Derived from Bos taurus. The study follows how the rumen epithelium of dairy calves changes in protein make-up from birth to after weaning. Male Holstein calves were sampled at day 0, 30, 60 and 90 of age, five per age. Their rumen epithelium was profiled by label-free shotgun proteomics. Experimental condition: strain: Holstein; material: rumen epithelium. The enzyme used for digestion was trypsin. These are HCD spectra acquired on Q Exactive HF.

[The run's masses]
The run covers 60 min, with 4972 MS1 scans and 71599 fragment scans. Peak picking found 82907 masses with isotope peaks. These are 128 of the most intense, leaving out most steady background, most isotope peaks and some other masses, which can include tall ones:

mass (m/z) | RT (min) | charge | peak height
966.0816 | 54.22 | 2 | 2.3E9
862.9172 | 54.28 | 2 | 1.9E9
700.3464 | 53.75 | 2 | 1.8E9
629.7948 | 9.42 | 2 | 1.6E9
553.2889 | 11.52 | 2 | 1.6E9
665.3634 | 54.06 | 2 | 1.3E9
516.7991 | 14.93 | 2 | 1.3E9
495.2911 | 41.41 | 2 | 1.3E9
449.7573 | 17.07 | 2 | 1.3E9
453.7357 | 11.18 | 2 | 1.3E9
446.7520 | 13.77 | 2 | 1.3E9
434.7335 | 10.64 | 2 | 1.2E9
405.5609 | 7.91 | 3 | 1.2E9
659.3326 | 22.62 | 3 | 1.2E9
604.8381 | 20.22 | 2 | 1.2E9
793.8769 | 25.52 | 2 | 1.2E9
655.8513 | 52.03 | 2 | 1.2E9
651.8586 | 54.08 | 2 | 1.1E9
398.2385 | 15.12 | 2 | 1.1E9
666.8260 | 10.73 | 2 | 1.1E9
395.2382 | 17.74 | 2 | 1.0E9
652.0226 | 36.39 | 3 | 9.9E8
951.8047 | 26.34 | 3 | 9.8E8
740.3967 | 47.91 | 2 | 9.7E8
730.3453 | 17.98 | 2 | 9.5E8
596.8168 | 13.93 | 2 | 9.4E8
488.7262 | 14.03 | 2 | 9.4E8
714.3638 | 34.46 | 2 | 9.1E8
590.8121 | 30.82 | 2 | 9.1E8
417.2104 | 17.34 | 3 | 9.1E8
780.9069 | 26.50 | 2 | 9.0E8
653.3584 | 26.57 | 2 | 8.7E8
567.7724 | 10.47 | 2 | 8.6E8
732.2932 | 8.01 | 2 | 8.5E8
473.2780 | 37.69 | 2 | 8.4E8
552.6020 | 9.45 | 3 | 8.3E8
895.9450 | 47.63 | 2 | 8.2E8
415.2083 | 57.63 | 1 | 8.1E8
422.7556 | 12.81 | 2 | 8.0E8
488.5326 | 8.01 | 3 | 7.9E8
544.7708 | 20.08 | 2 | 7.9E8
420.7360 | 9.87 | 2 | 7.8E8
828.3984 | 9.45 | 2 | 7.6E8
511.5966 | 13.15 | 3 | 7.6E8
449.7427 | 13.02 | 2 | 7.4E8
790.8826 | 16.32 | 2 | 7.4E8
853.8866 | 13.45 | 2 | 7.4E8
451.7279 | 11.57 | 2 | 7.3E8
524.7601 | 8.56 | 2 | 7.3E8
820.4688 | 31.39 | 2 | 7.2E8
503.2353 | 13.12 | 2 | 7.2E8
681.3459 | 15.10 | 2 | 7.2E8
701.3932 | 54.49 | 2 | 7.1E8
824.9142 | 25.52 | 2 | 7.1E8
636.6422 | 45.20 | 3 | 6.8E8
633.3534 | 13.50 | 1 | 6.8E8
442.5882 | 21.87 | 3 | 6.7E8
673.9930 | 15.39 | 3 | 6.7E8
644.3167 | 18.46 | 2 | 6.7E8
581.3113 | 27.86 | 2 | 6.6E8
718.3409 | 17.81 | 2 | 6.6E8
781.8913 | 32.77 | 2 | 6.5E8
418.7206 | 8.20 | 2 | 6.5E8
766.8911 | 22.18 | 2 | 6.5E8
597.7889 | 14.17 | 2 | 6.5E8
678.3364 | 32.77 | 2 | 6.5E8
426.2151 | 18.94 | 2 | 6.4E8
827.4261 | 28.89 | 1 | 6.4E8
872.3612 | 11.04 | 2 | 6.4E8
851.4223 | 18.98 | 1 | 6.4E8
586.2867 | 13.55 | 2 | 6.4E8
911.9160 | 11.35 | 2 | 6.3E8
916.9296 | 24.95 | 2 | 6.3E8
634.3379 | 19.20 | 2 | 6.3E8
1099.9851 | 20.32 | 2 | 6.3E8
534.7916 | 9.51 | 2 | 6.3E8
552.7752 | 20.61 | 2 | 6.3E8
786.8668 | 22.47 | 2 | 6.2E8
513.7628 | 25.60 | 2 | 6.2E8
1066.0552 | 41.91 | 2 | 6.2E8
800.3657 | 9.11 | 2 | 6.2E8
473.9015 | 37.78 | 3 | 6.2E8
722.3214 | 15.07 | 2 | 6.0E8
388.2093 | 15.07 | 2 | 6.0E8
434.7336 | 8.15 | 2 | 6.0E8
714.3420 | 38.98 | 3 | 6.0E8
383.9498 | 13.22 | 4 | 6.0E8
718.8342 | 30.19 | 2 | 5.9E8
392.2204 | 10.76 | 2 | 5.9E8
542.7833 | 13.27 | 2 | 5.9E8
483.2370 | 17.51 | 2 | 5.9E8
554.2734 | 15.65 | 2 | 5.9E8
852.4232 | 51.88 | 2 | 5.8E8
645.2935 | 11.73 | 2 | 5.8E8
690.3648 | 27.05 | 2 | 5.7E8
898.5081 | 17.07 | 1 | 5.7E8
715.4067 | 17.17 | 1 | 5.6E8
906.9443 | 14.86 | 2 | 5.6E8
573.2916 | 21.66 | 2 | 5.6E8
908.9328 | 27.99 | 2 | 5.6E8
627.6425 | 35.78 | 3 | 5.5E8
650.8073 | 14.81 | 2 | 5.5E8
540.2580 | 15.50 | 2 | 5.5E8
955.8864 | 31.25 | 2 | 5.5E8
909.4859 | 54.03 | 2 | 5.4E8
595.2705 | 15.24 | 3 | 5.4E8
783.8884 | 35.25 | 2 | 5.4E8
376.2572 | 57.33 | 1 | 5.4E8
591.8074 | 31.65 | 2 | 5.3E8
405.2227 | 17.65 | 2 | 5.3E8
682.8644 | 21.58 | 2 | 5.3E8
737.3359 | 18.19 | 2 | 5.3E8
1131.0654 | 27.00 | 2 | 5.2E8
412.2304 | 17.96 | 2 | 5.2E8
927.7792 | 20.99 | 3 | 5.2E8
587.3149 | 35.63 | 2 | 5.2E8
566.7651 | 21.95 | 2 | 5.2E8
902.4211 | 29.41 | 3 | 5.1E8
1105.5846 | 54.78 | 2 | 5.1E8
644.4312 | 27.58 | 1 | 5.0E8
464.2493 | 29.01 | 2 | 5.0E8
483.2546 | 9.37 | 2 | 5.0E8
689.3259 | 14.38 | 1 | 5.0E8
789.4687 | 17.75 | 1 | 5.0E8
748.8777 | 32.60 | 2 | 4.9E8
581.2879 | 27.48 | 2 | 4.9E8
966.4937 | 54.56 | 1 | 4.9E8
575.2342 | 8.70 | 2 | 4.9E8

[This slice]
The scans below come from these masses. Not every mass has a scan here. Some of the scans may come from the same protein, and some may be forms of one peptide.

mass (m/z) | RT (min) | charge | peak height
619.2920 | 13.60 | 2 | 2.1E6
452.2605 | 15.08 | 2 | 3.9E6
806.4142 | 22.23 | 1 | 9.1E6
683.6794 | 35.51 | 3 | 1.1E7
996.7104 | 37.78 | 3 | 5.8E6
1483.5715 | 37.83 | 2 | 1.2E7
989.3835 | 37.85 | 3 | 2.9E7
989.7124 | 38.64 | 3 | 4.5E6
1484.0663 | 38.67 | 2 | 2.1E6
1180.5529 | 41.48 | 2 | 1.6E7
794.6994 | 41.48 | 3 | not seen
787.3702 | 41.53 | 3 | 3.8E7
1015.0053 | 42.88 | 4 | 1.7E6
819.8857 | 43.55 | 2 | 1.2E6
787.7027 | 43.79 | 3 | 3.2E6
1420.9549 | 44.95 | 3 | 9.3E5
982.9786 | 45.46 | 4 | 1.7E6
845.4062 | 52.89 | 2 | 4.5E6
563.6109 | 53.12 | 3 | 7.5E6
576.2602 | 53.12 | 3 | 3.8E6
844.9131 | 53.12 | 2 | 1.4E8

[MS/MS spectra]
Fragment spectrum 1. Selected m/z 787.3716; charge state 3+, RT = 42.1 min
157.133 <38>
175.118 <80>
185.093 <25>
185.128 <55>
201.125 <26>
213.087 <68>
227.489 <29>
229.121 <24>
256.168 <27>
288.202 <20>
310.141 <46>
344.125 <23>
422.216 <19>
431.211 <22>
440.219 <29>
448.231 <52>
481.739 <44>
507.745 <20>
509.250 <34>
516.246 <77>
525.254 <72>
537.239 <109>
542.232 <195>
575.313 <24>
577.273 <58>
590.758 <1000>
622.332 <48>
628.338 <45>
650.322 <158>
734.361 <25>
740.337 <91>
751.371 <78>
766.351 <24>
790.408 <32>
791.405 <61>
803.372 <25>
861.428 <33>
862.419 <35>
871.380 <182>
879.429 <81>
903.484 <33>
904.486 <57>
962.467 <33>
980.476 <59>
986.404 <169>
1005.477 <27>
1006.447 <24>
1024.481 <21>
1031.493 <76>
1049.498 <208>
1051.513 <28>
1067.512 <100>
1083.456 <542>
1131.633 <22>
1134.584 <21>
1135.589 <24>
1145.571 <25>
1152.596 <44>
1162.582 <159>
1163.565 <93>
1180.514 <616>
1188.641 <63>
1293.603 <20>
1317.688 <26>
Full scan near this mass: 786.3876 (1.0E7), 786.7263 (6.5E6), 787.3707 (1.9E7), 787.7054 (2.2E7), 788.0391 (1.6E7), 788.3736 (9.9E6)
Possible sequences:
#1 LDGNHITQTSLPPDMYEC[+57.0215]LR (99%)
Protein: Lumican (LUM, Q05443)
Fragment ions: 175.118 is y1 | 185.093 is PD-CO internal | 201.125 is a2 | 213.087 is PD internal | 229.121 is b2 | 288.202 is y2 | 310.141 is PPD internal | 344.125 is PDM internal | 422.216 is GNHI internal | 440.219 is b8++ | 448.231 is y3 | 481.739 is b9-H2O++ | 525.254 is b10-H2O++ | 537.239 is b5 | 542.232 is y8++ | 577.273 is y4 | 590.758 is y9++ | 622.332 is a6 | 650.322 is b6 | 740.337 is y5 | 751.371 is b7 | 871.380 is y6 | 879.429 is b8 | 962.467 is b9-H2O | 980.476 is b9 | 986.404 is y7 | 1049.498 is b10-H2O | 1067.512 is b10 | 1083.456 is y8 | 1162.582 is b11-H2O | 1163.565 is b11-NH3 | 1180.514 is y9 | 1293.603 is y10

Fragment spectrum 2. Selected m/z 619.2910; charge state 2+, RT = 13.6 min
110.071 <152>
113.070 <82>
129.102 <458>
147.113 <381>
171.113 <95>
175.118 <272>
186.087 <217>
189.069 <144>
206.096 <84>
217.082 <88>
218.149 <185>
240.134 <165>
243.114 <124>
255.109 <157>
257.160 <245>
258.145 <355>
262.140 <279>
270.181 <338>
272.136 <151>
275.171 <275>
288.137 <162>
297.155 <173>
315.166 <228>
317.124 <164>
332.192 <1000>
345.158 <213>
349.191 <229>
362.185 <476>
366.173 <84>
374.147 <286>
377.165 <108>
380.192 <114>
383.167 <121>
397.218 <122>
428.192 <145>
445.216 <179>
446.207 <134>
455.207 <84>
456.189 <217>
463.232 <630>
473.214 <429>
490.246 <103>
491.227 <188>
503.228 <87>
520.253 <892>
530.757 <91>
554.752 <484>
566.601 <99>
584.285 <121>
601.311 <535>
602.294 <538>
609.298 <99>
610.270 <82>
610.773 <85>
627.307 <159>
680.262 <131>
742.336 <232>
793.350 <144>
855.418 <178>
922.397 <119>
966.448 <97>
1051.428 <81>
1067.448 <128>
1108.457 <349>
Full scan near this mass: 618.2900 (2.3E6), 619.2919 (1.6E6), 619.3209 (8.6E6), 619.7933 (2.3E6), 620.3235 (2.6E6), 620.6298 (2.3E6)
Possible sequences:
#1 [+26.0157]-NNQIDHIDDK (90%)
Protein: Lumican (LUM, Q05443)
Fragment ions: 110.071 is immonium H | 113.070 is a1 | 129.102 is y1-H2O | 147.113 is y1 | 255.109 is b2 | 262.140 is y2 | 377.165 is y3 | 383.167 is b3 | 490.246 is y4 | 609.298 is y5-H2O | 610.773 is prec-NH3++ | 627.307 is y5 | 742.336 is y6 | 855.418 is y7 | 966.448 is y8-NH3

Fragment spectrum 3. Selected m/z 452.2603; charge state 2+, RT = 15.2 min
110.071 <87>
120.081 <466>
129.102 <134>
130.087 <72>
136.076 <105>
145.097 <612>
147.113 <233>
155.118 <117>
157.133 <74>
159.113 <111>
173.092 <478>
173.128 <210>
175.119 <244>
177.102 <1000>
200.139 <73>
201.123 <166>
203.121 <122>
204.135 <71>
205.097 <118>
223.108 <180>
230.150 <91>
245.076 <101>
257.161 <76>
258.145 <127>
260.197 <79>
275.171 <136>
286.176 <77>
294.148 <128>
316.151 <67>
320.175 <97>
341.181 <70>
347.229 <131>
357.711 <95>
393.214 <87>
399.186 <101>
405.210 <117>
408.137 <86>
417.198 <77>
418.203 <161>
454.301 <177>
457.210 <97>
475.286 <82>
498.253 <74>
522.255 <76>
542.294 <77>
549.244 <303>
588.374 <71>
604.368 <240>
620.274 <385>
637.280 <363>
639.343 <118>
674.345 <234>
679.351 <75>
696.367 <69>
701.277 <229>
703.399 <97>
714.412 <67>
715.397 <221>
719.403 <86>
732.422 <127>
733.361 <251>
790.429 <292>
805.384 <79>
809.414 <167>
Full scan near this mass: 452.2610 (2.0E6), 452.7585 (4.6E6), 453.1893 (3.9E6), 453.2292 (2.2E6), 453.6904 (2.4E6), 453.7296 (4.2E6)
Possible sequences:
#1 ISDLTVQK (99%)
Protein: Aspartate--tRNA ligase, cytoplasmic (DARS1, Q3SYZ4)
Fragment ions: 129.102 is y1-H2O | 130.087 is y1-NH3 | 147.113 is y1 | 173.128 is a2 | 201.123 is b2 | 257.161 is y2-H2O | 258.145 is y2-NH3 | 275.171 is y2 | 286.176 is y5-NH3++ | 316.151 is b3 | 475.286 is y4 | 588.374 is y5 | 703.399 is y6 | 790.429 is y7

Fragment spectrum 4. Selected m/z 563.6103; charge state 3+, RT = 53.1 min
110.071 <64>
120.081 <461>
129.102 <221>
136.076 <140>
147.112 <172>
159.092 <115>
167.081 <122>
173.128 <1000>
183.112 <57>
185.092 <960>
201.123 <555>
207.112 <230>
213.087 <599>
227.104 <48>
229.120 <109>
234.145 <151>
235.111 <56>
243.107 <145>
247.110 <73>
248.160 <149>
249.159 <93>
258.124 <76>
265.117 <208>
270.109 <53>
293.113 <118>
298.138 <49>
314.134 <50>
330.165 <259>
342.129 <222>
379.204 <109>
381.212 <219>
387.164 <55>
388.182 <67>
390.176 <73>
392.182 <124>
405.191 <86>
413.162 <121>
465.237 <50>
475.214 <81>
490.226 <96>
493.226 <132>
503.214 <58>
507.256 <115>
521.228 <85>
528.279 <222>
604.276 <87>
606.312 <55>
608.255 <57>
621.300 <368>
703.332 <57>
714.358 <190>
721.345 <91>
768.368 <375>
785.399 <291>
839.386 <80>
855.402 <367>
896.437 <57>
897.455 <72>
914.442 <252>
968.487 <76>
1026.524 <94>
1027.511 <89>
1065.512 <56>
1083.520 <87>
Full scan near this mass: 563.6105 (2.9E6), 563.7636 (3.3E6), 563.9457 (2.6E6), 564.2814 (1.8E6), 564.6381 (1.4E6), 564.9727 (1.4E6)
Possible sequences:
#1 SLEYLDLSFNQMTK (99%)
Protein: Lumican (LUM, Q05443)
Fragment ions: 120.081 is immonium F | 129.102 is y1-H2O | 136.076 is immonium Y | 147.112 is y1 | 173.128 is a2 | 183.112 is b2-H2O | 201.123 is b2 | 229.120 is LD internal | 243.107 is NQ internal | 248.160 is y2 | 265.117 is EY-CO internal | 293.113 is EY internal | 330.165 is b3 | 379.204 is y3 | 390.176 is FNQ internal | 392.182 is YLD internal | 465.237 is a4 | 475.214 is b4-H2O | 490.226 is y4-NH3 | 493.226 is b4 | 507.256 is y4 | 604.276 is y5-NH3 | 606.312 is b5 | 621.300 is y5 | 703.332 is b6-H2O | 721.345 is b6 | 768.368 is y6 | 855.402 is y7 | 968.487 is y8 | 1065.512 is y9-H2O | 1083.520 is y9

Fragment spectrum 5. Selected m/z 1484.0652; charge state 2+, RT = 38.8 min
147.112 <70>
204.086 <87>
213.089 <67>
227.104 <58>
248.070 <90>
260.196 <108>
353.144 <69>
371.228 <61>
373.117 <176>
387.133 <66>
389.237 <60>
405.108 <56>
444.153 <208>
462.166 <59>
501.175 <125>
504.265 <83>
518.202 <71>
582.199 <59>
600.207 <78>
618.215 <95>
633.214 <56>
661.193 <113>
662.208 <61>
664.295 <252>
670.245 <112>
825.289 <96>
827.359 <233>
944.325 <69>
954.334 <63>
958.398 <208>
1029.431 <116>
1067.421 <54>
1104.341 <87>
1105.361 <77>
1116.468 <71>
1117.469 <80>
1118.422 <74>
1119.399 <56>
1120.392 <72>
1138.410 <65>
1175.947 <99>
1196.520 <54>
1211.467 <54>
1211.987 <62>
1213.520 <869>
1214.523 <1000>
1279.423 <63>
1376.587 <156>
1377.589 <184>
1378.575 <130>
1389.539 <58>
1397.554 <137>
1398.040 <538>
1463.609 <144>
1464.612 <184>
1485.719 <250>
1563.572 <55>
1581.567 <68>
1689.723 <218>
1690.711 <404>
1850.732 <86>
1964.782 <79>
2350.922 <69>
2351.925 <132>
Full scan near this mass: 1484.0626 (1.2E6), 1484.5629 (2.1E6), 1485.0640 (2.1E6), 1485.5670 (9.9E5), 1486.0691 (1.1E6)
Possible sequences:
#1 SSPNC[+57.0215]APEC[+57.0215]N[+0.9840]C[+57.0215]PESYPSAMYC[+57.0215]DELK (50%)
Protein: Lumican (LUM, Q05443), if the peptide is right
Fragment ions: 147.112 is y1 | 260.196 is y2 | 371.228 is y3-H2O | 373.117 is N[+0.9840]C[+57.0215]P internal | 387.133 is PEC[+57.0215] internal | 389.237 is y3 | 405.108 is EC[+57.0215]N[+0.9840] internal | 504.265 is y4 | 600.207 is b6-NH3 | 664.295 is y5 | 827.359 is y6 | 958.398 is y7 | 1029.431 is y8 | 1116.468 is y9 | 1117.469 is y9 isotope | 1118.422 is y18-H2O++ | 1175.947 is y19++ | 1211.467 is y20++ | 1213.520 is y10 | 1214.523 is y10 isotope | 1376.587 is y11 | 1377.589 is y11 isotope | 1463.609 is y12 | 1464.612 is y12 isotope | 1689.723 is y14 | 1964.782 is y16

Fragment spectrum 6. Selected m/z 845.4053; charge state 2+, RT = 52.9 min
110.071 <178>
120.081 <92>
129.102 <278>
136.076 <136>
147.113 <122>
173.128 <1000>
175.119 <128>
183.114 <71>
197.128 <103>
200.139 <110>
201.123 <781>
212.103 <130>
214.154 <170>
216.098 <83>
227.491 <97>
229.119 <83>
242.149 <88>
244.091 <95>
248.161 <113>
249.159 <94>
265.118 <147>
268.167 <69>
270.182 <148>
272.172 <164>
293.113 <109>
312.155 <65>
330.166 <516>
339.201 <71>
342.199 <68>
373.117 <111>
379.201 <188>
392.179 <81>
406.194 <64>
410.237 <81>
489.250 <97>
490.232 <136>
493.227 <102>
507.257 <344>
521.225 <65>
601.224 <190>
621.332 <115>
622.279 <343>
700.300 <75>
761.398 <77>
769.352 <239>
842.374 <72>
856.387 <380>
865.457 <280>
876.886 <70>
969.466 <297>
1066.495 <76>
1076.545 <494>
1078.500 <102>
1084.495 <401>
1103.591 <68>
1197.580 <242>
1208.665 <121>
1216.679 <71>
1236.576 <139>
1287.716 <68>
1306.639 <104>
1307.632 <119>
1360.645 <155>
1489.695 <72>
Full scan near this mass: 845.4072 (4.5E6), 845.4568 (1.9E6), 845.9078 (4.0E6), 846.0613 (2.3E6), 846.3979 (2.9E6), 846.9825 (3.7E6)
Against scan 4, the neutral mass is about 0.99 Da heavier. Recurring here: scan 4's b2, b3, b4, y1, y2, y3 and y4. Moved by the same mass: that scan's y5 to 622.279, y6 to 769.352, y7 to 856.387, y8 to 969.466, y9 to 1084.495.
Possible sequences:
#1 SLEYLDLSFN[+0.9840]QMTK (99%)
Protein: Lumican (LUM, Q05443)
Fragment ions: 120.081 is immonium F | 129.102 is y1-H2O | 136.076 is immonium Y | 147.113 is y1 | 173.128 is a2 | 183.114 is b2-H2O | 201.123 is b2 | 216.098 is N[+0.9840]Q-CO internal | 229.119 is LD internal | 244.091 is N[+0.9840]Q internal | 248.161 is y2 | 265.118 is EY-CO internal | 293.113 is EY internal | 312.155 is b3-H2O | 330.166 is b3 | 342.199 is LDL internal | 379.201 is y3 | 392.179 is YLD internal | 406.194 is LEY internal | 489.250 is y4-H2O | 490.232 is y4-NH3 | 493.227 is b4 | 507.257 is y4 | 521.225 is EYLD internal | 622.279 is y5 | 769.352 is y6 | 856.387 is y7 | 969.466 is y8 | 1066.495 is y9-H2O | 1084.495 is y9 | 1197.580 is y10 | 1360.645 is y11 | 1489.695 is y12

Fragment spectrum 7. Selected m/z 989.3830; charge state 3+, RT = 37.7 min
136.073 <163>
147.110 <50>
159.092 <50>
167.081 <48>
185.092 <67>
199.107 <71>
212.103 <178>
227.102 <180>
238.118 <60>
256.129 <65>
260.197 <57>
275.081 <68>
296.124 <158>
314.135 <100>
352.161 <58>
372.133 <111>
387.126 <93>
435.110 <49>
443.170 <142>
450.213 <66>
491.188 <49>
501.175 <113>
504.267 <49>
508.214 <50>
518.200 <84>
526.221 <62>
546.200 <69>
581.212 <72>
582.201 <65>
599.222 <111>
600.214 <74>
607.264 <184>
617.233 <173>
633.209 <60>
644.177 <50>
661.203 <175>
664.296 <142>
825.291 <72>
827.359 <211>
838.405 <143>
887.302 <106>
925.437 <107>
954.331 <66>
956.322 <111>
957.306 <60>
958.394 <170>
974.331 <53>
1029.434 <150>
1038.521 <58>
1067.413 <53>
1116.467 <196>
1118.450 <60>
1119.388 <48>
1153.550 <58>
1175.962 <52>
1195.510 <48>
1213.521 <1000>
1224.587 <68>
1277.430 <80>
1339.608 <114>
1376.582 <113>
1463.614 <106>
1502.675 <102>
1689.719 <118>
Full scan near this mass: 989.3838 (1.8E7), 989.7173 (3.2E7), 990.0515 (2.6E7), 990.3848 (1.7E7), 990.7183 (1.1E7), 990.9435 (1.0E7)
Possible sequences:
#1 SSPNC[+57.0215]APEC[+57.0215]NC[+57.0215]PESYPSAMYC[+57.0215]DELK (99%)
Protein: Lumican (LUM, Q05443)
Fragment ions: 136.073 is immonium Y | 147.110 is y1 | 167.081 is SP-H2O internal | 185.092 is SP internal | 199.107 is PE-CO internal | 212.103 is PN internal | 227.102 is PE internal | 238.118 is PSA-H2O internal | 256.129 is PSA internal | 260.197 is y2 | 275.081 is NC[+57.0215] internal | 296.124 is PES-H2O internal | 314.135 is PES internal | 372.133 is PNC[+57.0215] internal | 435.110 is C[+57.0215]NC[+57.0215] internal | 443.170 is PNC[+57.0215]A internal | 501.175 is PEC[+57.0215]N internal | 504.267 is y4 | 518.200 is a5 | 546.200 is b5 | 599.222 is b6-H2O | 607.264 is y10++ | 617.233 is b6 | 661.203 is PEC[+57.0215]NC[+57.0215] internal | 664.296 is y5 | 827.359 is y6 | 958.394 is y7 | 1029.434 is y8 | 1116.467 is y9 | 1195.510 is y10-H2O | 1213.521 is y10 | 1277.430 is b11 | 1376.582 is y11 | 1463.614 is y12 | 1689.719 is y14

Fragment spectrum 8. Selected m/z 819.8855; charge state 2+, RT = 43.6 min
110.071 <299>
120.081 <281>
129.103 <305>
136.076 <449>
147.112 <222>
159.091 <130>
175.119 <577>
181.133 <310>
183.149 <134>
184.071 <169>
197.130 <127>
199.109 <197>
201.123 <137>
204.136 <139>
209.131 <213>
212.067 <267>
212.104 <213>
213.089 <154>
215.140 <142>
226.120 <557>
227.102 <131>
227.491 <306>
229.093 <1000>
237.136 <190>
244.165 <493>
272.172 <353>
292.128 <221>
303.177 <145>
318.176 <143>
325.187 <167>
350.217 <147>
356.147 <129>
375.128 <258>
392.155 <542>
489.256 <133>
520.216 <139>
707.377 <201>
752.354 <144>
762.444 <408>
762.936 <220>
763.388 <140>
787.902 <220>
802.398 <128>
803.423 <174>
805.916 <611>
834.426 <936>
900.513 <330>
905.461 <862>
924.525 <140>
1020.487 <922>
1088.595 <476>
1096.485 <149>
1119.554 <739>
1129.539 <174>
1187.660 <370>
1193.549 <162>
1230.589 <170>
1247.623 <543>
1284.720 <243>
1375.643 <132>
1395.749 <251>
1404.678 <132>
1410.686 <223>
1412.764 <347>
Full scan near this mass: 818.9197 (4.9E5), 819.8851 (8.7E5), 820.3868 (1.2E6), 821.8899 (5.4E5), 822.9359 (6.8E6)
Possible sequences:
#1 NNYQVDAPFTWQR (99%)
Protein: a variant or close relative of MHC class II antigen (BoLA-DQB, A0A8T9EGZ7)
Fragment ions: 120.081 is immonium F | 136.076 is immonium Y | 159.091 is immonium W | 175.119 is y1 | 212.067 is b2-NH3 | 229.093 is b2 | 292.128 is YQ internal | 303.177 is y2 | 375.128 is b3-NH3 | 392.155 is b3 | 489.256 is y3 | 520.216 is b4 | 834.426 is y6 | 905.461 is y7 | 1020.487 is y8 | 1119.554 is y9 | 1230.589 is y10-NH3 | 1247.623 is y10 | 1410.686 is y11

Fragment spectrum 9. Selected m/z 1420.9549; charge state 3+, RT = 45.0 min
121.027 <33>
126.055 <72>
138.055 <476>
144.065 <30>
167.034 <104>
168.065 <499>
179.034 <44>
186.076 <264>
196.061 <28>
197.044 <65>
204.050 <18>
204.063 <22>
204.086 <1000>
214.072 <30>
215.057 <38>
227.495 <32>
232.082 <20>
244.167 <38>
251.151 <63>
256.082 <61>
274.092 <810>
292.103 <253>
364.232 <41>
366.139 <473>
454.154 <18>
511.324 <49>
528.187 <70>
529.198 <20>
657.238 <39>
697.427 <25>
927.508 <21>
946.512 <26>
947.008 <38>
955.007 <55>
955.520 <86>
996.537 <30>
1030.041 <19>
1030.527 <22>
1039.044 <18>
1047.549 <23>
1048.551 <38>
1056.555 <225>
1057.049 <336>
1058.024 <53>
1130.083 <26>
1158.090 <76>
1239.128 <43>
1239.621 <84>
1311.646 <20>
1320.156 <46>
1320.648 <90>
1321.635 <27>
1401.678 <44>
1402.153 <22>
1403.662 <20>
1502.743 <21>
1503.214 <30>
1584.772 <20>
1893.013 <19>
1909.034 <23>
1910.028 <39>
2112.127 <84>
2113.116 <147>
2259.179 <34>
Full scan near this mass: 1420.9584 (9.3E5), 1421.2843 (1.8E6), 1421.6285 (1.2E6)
Possible sequences:
#1 LHINYNNLTESVGPLPK, glycosylated (about 2352 Da of glycan, composition uncertain) (90%)
Protein: Lumican (LUM, Q05443)
Fragment ions: 138.055 is HexNAc fragment | 144.065 is HexNAc fragment | 168.065 is HexNAc-2H2O | 186.076 is HexNAc-H2O | 204.086 is HexNAc | 244.167 is y2 | 251.151 is b2 | 274.092 is NeuAc-H2O | 292.103 is NeuAc | 364.232 is b3 | 366.139 is HexHexNAc | 511.324 is y5 | 528.187 is Hex2HexNAc | 657.238 is HexHexNAcNeuAc | 697.427 is y7 | 927.508 is y9 | 955.007 is Y0++ | 1056.555 is Y1++ | 1057.049 is Y1++ isotope | 1158.090 is Y2++ | 1239.128 is Y3++ | 1239.621 is Y3++ isotope | 1320.156 is Y4++ | 1320.648 is Y4++ isotope | 1909.034 is Y0 | 1910.028 is Y0 isotope | 2112.127 is Y1 | 2113.116 is Y1 isotope

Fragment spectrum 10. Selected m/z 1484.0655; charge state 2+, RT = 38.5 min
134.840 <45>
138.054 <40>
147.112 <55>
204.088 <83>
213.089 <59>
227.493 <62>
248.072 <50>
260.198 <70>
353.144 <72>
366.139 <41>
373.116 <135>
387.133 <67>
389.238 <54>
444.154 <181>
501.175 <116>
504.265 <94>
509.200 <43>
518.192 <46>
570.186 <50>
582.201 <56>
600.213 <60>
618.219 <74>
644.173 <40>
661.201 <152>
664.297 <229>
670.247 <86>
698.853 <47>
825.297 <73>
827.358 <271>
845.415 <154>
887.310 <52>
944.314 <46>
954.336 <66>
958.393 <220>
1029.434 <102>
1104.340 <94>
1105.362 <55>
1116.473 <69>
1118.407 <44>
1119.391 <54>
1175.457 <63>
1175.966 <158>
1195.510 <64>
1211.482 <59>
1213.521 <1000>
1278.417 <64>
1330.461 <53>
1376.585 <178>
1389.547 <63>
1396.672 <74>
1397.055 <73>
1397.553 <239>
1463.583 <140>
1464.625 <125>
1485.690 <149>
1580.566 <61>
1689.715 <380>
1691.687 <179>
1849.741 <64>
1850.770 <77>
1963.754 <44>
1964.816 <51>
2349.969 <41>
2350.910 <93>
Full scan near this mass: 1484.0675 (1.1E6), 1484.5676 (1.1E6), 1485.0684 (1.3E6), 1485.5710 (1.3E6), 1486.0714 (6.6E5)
Against scan 7, this peptide measures about 0.99 Da heavier. Shared peaks include that scan's y5, y6, y7, y8, y9, y10, y11 and y14. Shifted by that mass: scan 7's b6 to 618.219, b11 to 1278.417.
Possible sequences:
#1 SSPN[+0.9840]C[+57.0215]APEC[+57.0215]NC[+57.0215]PESYPSAMYC[+57.0215]DELK (90%)
Protein: Lumican (LUM, Q05443)
Fragment ions: 147.112 is y1 | 213.089 is PN[+0.9840] internal | 260.198 is y2 | 373.116 is PN[+0.9840]C[+57.0215] internal | 387.133 is PEC[+57.0215] internal | 389.238 is y3 | 444.154 is PN[+0.9840]C[+57.0215]A internal | 501.175 is PEC[+57.0215]N internal | 504.265 is y4 | 518.192 is C[+57.0215]DEL internal | 600.213 is b6-H2O | 618.219 is b6 | 661.201 is PEC[+57.0215]NC[+57.0215] internal | 664.297 is y5 | 670.247 is PN[+0.9840]C[+57.0215]APE internal | 827.358 is y6 | 958.393 is y7 | 1029.434 is y8 | 1116.473 is y9 | 1175.457 is y19++ | 1175.966 is y19++ isotope | 1195.510 is y10-H2O | 1213.521 is y10 | 1278.417 is b11 | 1376.585 is y11 | 1689.715 is y14 | 1849.741 is y15

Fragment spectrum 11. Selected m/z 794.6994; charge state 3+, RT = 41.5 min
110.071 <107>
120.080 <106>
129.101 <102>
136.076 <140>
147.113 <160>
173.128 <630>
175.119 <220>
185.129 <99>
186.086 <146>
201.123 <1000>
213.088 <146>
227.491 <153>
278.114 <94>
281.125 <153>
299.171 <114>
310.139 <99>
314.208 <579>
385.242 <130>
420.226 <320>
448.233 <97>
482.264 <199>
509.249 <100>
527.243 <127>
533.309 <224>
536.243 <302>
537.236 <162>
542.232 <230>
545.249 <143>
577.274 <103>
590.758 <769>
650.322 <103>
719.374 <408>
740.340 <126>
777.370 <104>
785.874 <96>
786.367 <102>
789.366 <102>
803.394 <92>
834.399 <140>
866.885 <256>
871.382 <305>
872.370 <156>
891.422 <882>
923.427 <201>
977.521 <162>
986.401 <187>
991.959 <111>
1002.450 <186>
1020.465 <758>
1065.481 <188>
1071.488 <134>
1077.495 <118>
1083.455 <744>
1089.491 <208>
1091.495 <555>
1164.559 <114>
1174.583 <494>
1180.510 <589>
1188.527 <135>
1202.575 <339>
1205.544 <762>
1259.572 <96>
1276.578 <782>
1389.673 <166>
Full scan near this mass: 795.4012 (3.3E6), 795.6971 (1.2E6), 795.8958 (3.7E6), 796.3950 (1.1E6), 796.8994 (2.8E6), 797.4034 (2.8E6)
Possible sequences: unassigned

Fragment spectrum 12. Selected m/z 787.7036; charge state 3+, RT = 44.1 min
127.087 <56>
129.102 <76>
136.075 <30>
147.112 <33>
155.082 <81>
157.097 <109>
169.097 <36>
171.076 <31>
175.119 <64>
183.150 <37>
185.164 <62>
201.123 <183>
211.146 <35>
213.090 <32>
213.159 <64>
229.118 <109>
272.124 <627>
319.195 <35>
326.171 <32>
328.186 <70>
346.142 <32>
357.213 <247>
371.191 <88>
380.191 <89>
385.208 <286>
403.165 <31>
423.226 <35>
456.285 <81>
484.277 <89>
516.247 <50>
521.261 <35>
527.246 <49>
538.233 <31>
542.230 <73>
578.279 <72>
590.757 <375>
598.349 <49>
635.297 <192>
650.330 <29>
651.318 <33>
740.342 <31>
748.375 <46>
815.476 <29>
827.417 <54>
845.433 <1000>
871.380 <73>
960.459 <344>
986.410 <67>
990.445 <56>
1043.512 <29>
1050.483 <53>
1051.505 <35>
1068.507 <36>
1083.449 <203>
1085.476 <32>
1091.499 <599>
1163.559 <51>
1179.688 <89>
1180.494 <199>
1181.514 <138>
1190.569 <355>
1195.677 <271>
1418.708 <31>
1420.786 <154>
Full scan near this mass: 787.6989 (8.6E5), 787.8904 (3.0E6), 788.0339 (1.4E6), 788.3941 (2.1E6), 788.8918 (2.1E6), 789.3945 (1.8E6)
Compared with scan 1, the neutral mass is about 1.00 Da heavier. Recurring here: that scan's y1, y5, y6, y7, y8, y8++, y9 and y9++. Moved by the same mass: scan 1's b5 to 538.233, b6 to 651.318, b10 to 1068.507.
Possible sequences:
#1 LDGN[+0.9840]HITQTSLPPDMYEC[+57.0215]LR (90%)
Protein: Lumican (LUM, Q05443)
Fragment ions: 136.075 is immonium Y | 175.119 is y1 | 201.123 is a2 | 229.118 is b2 | 403.165 is EC[+57.0215]L internal | 423.226 is LPPD internal | 538.233 is b5 | 542.230 is y8++ | 590.757 is y9++ | 651.318 is b6 | 740.342 is y5 | 871.380 is y6 | 986.410 is y7 | 1050.483 is b10-H2O | 1068.507 is b10 | 1083.449 is y8 | 1085.476 is b19-NH3++ | 1163.559 is b11-H2O | 1180.494 is y9

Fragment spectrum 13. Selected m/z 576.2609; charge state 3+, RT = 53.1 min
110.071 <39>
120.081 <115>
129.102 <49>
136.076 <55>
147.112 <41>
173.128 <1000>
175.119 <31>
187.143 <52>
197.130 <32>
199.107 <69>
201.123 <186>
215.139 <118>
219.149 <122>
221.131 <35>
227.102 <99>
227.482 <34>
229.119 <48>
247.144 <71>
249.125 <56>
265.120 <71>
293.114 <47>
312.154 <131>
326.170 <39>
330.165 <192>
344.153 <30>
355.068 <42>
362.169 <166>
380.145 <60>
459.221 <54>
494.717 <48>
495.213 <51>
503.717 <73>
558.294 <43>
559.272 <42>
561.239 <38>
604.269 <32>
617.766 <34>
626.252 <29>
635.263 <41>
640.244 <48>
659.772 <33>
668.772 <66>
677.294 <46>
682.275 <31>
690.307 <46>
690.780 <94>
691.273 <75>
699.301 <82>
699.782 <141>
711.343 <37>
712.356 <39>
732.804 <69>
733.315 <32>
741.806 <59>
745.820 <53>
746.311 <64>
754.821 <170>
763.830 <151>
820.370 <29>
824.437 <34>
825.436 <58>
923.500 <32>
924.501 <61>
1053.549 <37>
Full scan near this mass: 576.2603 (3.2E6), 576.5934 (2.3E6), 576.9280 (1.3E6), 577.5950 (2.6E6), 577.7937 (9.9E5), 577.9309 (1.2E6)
Possible sequences:
#1 SLEYLDLSFNQMTK and a calcium ion in place of two protons (+37.947 Da), position not fixed by the fragments (40%)
Protein: Lumican (LUM, Q05443), if the peptide is right
Fragment ions: 120.081 is immonium F | 129.102 is y1-H2O | 136.076 is immonium Y | 147.112 is y1 | 173.128 is a2 | 201.123 is b2 | 265.120 is EY-CO internal | 293.114 is EY internal | 312.154 is b3-H2O | 330.165 is b3 | 362.169 is y3-NH3 | 561.239 is y9++ | 604.269 is y5-NH3 | 617.766 is y10++ | 690.307 is y11-H2O++ | 699.301 is y11++ | 754.821 is y12-H2O++ | 763.830 is y12++ | 820.370 is y13++

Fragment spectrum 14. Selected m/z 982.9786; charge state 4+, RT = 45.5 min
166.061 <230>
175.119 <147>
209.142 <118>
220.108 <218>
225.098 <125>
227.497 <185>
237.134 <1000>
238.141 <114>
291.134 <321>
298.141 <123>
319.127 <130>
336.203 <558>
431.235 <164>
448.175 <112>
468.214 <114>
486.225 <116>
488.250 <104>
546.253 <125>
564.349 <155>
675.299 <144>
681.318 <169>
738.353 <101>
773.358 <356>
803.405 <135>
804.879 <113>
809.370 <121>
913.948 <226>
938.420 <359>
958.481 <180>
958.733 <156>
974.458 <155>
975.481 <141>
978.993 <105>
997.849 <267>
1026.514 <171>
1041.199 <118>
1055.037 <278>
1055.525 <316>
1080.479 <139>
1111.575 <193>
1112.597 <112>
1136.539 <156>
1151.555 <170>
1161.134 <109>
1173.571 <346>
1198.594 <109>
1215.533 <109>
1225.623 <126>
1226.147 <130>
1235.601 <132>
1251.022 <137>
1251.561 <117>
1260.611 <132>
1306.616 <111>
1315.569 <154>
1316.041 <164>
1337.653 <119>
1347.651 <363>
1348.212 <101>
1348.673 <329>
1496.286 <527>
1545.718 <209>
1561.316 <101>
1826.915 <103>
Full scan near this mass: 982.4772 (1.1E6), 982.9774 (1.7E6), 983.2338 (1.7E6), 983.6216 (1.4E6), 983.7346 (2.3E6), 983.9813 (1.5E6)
Possible sequences:
#1 VHVSEEGAEPEAMLEVLGPKPALPAGTEDTAKEDAANR (99%)
Protein: Gelsolin (GSN, Q3SX14)
Fragment ions: 175.119 is y1 | 209.142 is a2 | 237.134 is b2 | 298.141 is AEP internal | 336.203 is b3 | 431.235 is y4 | 488.250 is y9++ | 546.253 is y5 | 675.299 is y6 | 681.318 is b6 | 738.353 is b7 | 773.358 is y15++ | 803.405 is y7 | 804.879 is b15++ | 809.370 is b8 | 913.948 is y18++ | 938.420 is b9 | 975.481 is y9 | 997.849 is y29+++ | 1026.514 is y20++ | 1055.037 is y21++ | 1111.575 is y22++ | 1198.594 is y35+++ | 1225.623 is y24++ | 1496.286 is y29++ | 1545.718 is y15 | 1826.915 is y18

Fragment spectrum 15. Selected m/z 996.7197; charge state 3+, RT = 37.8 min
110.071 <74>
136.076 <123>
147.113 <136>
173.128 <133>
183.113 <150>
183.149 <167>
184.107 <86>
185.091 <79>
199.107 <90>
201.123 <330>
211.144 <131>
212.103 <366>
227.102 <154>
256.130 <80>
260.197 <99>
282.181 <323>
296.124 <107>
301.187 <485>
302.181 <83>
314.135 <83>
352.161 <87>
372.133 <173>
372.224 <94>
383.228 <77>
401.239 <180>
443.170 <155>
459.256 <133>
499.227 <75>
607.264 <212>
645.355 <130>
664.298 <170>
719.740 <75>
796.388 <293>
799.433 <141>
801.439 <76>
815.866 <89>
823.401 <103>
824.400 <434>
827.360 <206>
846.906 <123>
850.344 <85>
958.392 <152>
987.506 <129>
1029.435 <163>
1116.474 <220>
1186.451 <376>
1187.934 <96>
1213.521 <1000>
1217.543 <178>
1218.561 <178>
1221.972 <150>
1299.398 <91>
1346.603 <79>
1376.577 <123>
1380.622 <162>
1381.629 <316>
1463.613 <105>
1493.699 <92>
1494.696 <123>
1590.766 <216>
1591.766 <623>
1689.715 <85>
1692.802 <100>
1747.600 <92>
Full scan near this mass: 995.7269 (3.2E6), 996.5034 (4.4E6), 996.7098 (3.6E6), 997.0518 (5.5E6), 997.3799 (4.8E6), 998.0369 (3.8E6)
Possible sequences: none found

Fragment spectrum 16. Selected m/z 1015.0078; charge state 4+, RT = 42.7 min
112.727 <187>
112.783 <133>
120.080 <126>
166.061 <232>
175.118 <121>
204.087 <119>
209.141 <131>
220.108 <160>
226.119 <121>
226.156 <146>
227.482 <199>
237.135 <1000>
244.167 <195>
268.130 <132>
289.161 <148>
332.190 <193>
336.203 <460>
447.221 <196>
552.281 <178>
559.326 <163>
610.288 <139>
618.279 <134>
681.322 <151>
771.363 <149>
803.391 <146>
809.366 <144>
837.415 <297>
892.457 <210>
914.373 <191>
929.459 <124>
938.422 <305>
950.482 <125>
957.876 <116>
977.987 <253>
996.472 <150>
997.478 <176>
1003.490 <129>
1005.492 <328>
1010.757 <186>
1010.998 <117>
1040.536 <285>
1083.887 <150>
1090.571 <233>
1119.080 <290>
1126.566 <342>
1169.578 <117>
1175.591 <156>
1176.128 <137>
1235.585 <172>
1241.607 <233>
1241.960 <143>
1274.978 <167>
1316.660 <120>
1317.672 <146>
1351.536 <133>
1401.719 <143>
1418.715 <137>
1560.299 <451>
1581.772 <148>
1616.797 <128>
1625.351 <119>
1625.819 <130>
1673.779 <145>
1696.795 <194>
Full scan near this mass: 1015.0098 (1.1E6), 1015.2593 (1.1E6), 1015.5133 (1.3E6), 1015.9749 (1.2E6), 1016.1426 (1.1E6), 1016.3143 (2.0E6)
Compared with scan 14, the neutral mass is about 128.12 Da heavier. The peaks in common include scan 14's b2, b3, b6, b8 and b9. Shifted by that mass, divided by the ion's charge: that scan's y15++ to 837.415 (y16++ here), y18++ to 977.987 (y19++ here), y20++ to 1090.571 (y21++ here), y21++ to 1119.080 (y22++ here), y29+++ to 1040.536 (y30+++ here).
Possible sequences:
#1 VHVSEEGAEPEAMLEVLGPKPALPAGTEDTAKEDAANRK (90%)
Protein: Gelsolin (GSN, Q3SX14)
Fragment ions: 209.141 is a2 | 226.119 is PAG internal | 226.156 is PK internal | 237.135 is b2 | 336.203 is b3 | 552.281 is b5 | 559.326 is y5 | 618.279 is b12++ | 681.322 is b6 | 803.391 is y7 | 809.366 is b8 | 837.415 is y16++ | 929.459 is y18++ | 938.422 is b9 | 977.987 is y19++ | 1010.757 is prec-NH3++++ | 1040.536 is y30+++ | 1090.571 is y21++ | 1119.080 is y22++ | 1560.299 is y30++ | 1673.779 is y16

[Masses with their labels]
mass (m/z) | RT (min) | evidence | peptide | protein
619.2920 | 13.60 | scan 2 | [+26.0157]-NNQIDHIDDK | LUM
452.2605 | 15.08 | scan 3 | ISDLTVQK | DARS1
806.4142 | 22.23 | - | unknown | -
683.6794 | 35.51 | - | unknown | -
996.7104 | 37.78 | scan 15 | unknown | -
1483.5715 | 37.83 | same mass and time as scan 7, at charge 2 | SSPNC[+57.0215]APEC[+57.0215]NC[+57.0215]PESYPSAMYC[+57.0215]DELK | LUM
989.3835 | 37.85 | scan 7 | SSPNC[+57.0215]APEC[+57.0215]NC[+57.0215]PESYPSAMYC[+57.0215]DELK | LUM
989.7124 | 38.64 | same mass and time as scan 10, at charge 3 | SSPN[+0.9840]C[+57.0215]APEC[+57.0215]NC[+57.0215]PESYPSAMYC[+57.0215]DELK | LUM
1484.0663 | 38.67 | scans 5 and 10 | SSPN[+0.9840]C[+57.0215]APEC[+57.0215]NC[+57.0215]PESYPSAMYC[+57.0215]DELK | LUM
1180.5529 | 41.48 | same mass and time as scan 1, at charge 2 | LDGNHITQTSLPPDMYEC[+57.0215]LR | LUM
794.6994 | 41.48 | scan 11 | unknown | -
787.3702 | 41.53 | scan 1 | LDGNHITQTSLPPDMYEC[+57.0215]LR | LUM
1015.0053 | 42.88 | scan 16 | VHVSEEGAEPEAMLEVLGPKPALPAGTEDTAKEDAANRK | GSN
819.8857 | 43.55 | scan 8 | NNYQVDAPFTWQR | a variant or close relative of BoLA-DQB
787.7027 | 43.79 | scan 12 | LDGN[+0.9840]HITQTSLPPDMYEC[+57.0215]LR | LUM
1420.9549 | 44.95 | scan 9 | LHINYNNLTESVGPLPK carrying about 2352 Da of N-glycan of unsettled composition | LUM
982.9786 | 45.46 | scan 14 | VHVSEEGAEPEAMLEVLGPKPALPAGTEDTAKEDAANR | GSN
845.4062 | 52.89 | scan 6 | SLEYLDLSFN[+0.9840]QMTK | LUM
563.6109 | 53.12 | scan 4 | SLEYLDLSFNQMTK | LUM
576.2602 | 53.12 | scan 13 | SLEYLDLSFNQMTK, carrying a calcium ion in place of two protons (+37.947 Da) at an undetermined site (only a guess) | LUM, if the peptide is right
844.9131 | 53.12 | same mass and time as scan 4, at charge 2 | SLEYLDLSFNQMTK | LUM

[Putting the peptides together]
- Scans 1, 2, 4, 6, 7, 9, 10 and 12: 5 peptides of Lumican (LUM, Q05443). These scans cover residues 37-61, 79-88, 125-141, 189-202 and 315-334 of its 342 residues. Scans 5 and 13 may belong here too.
- Scans 14 and 16: 2 peptides of Gelsolin (GSN, Q3SX14). These scans cover residues 207-245 of its 731 residues.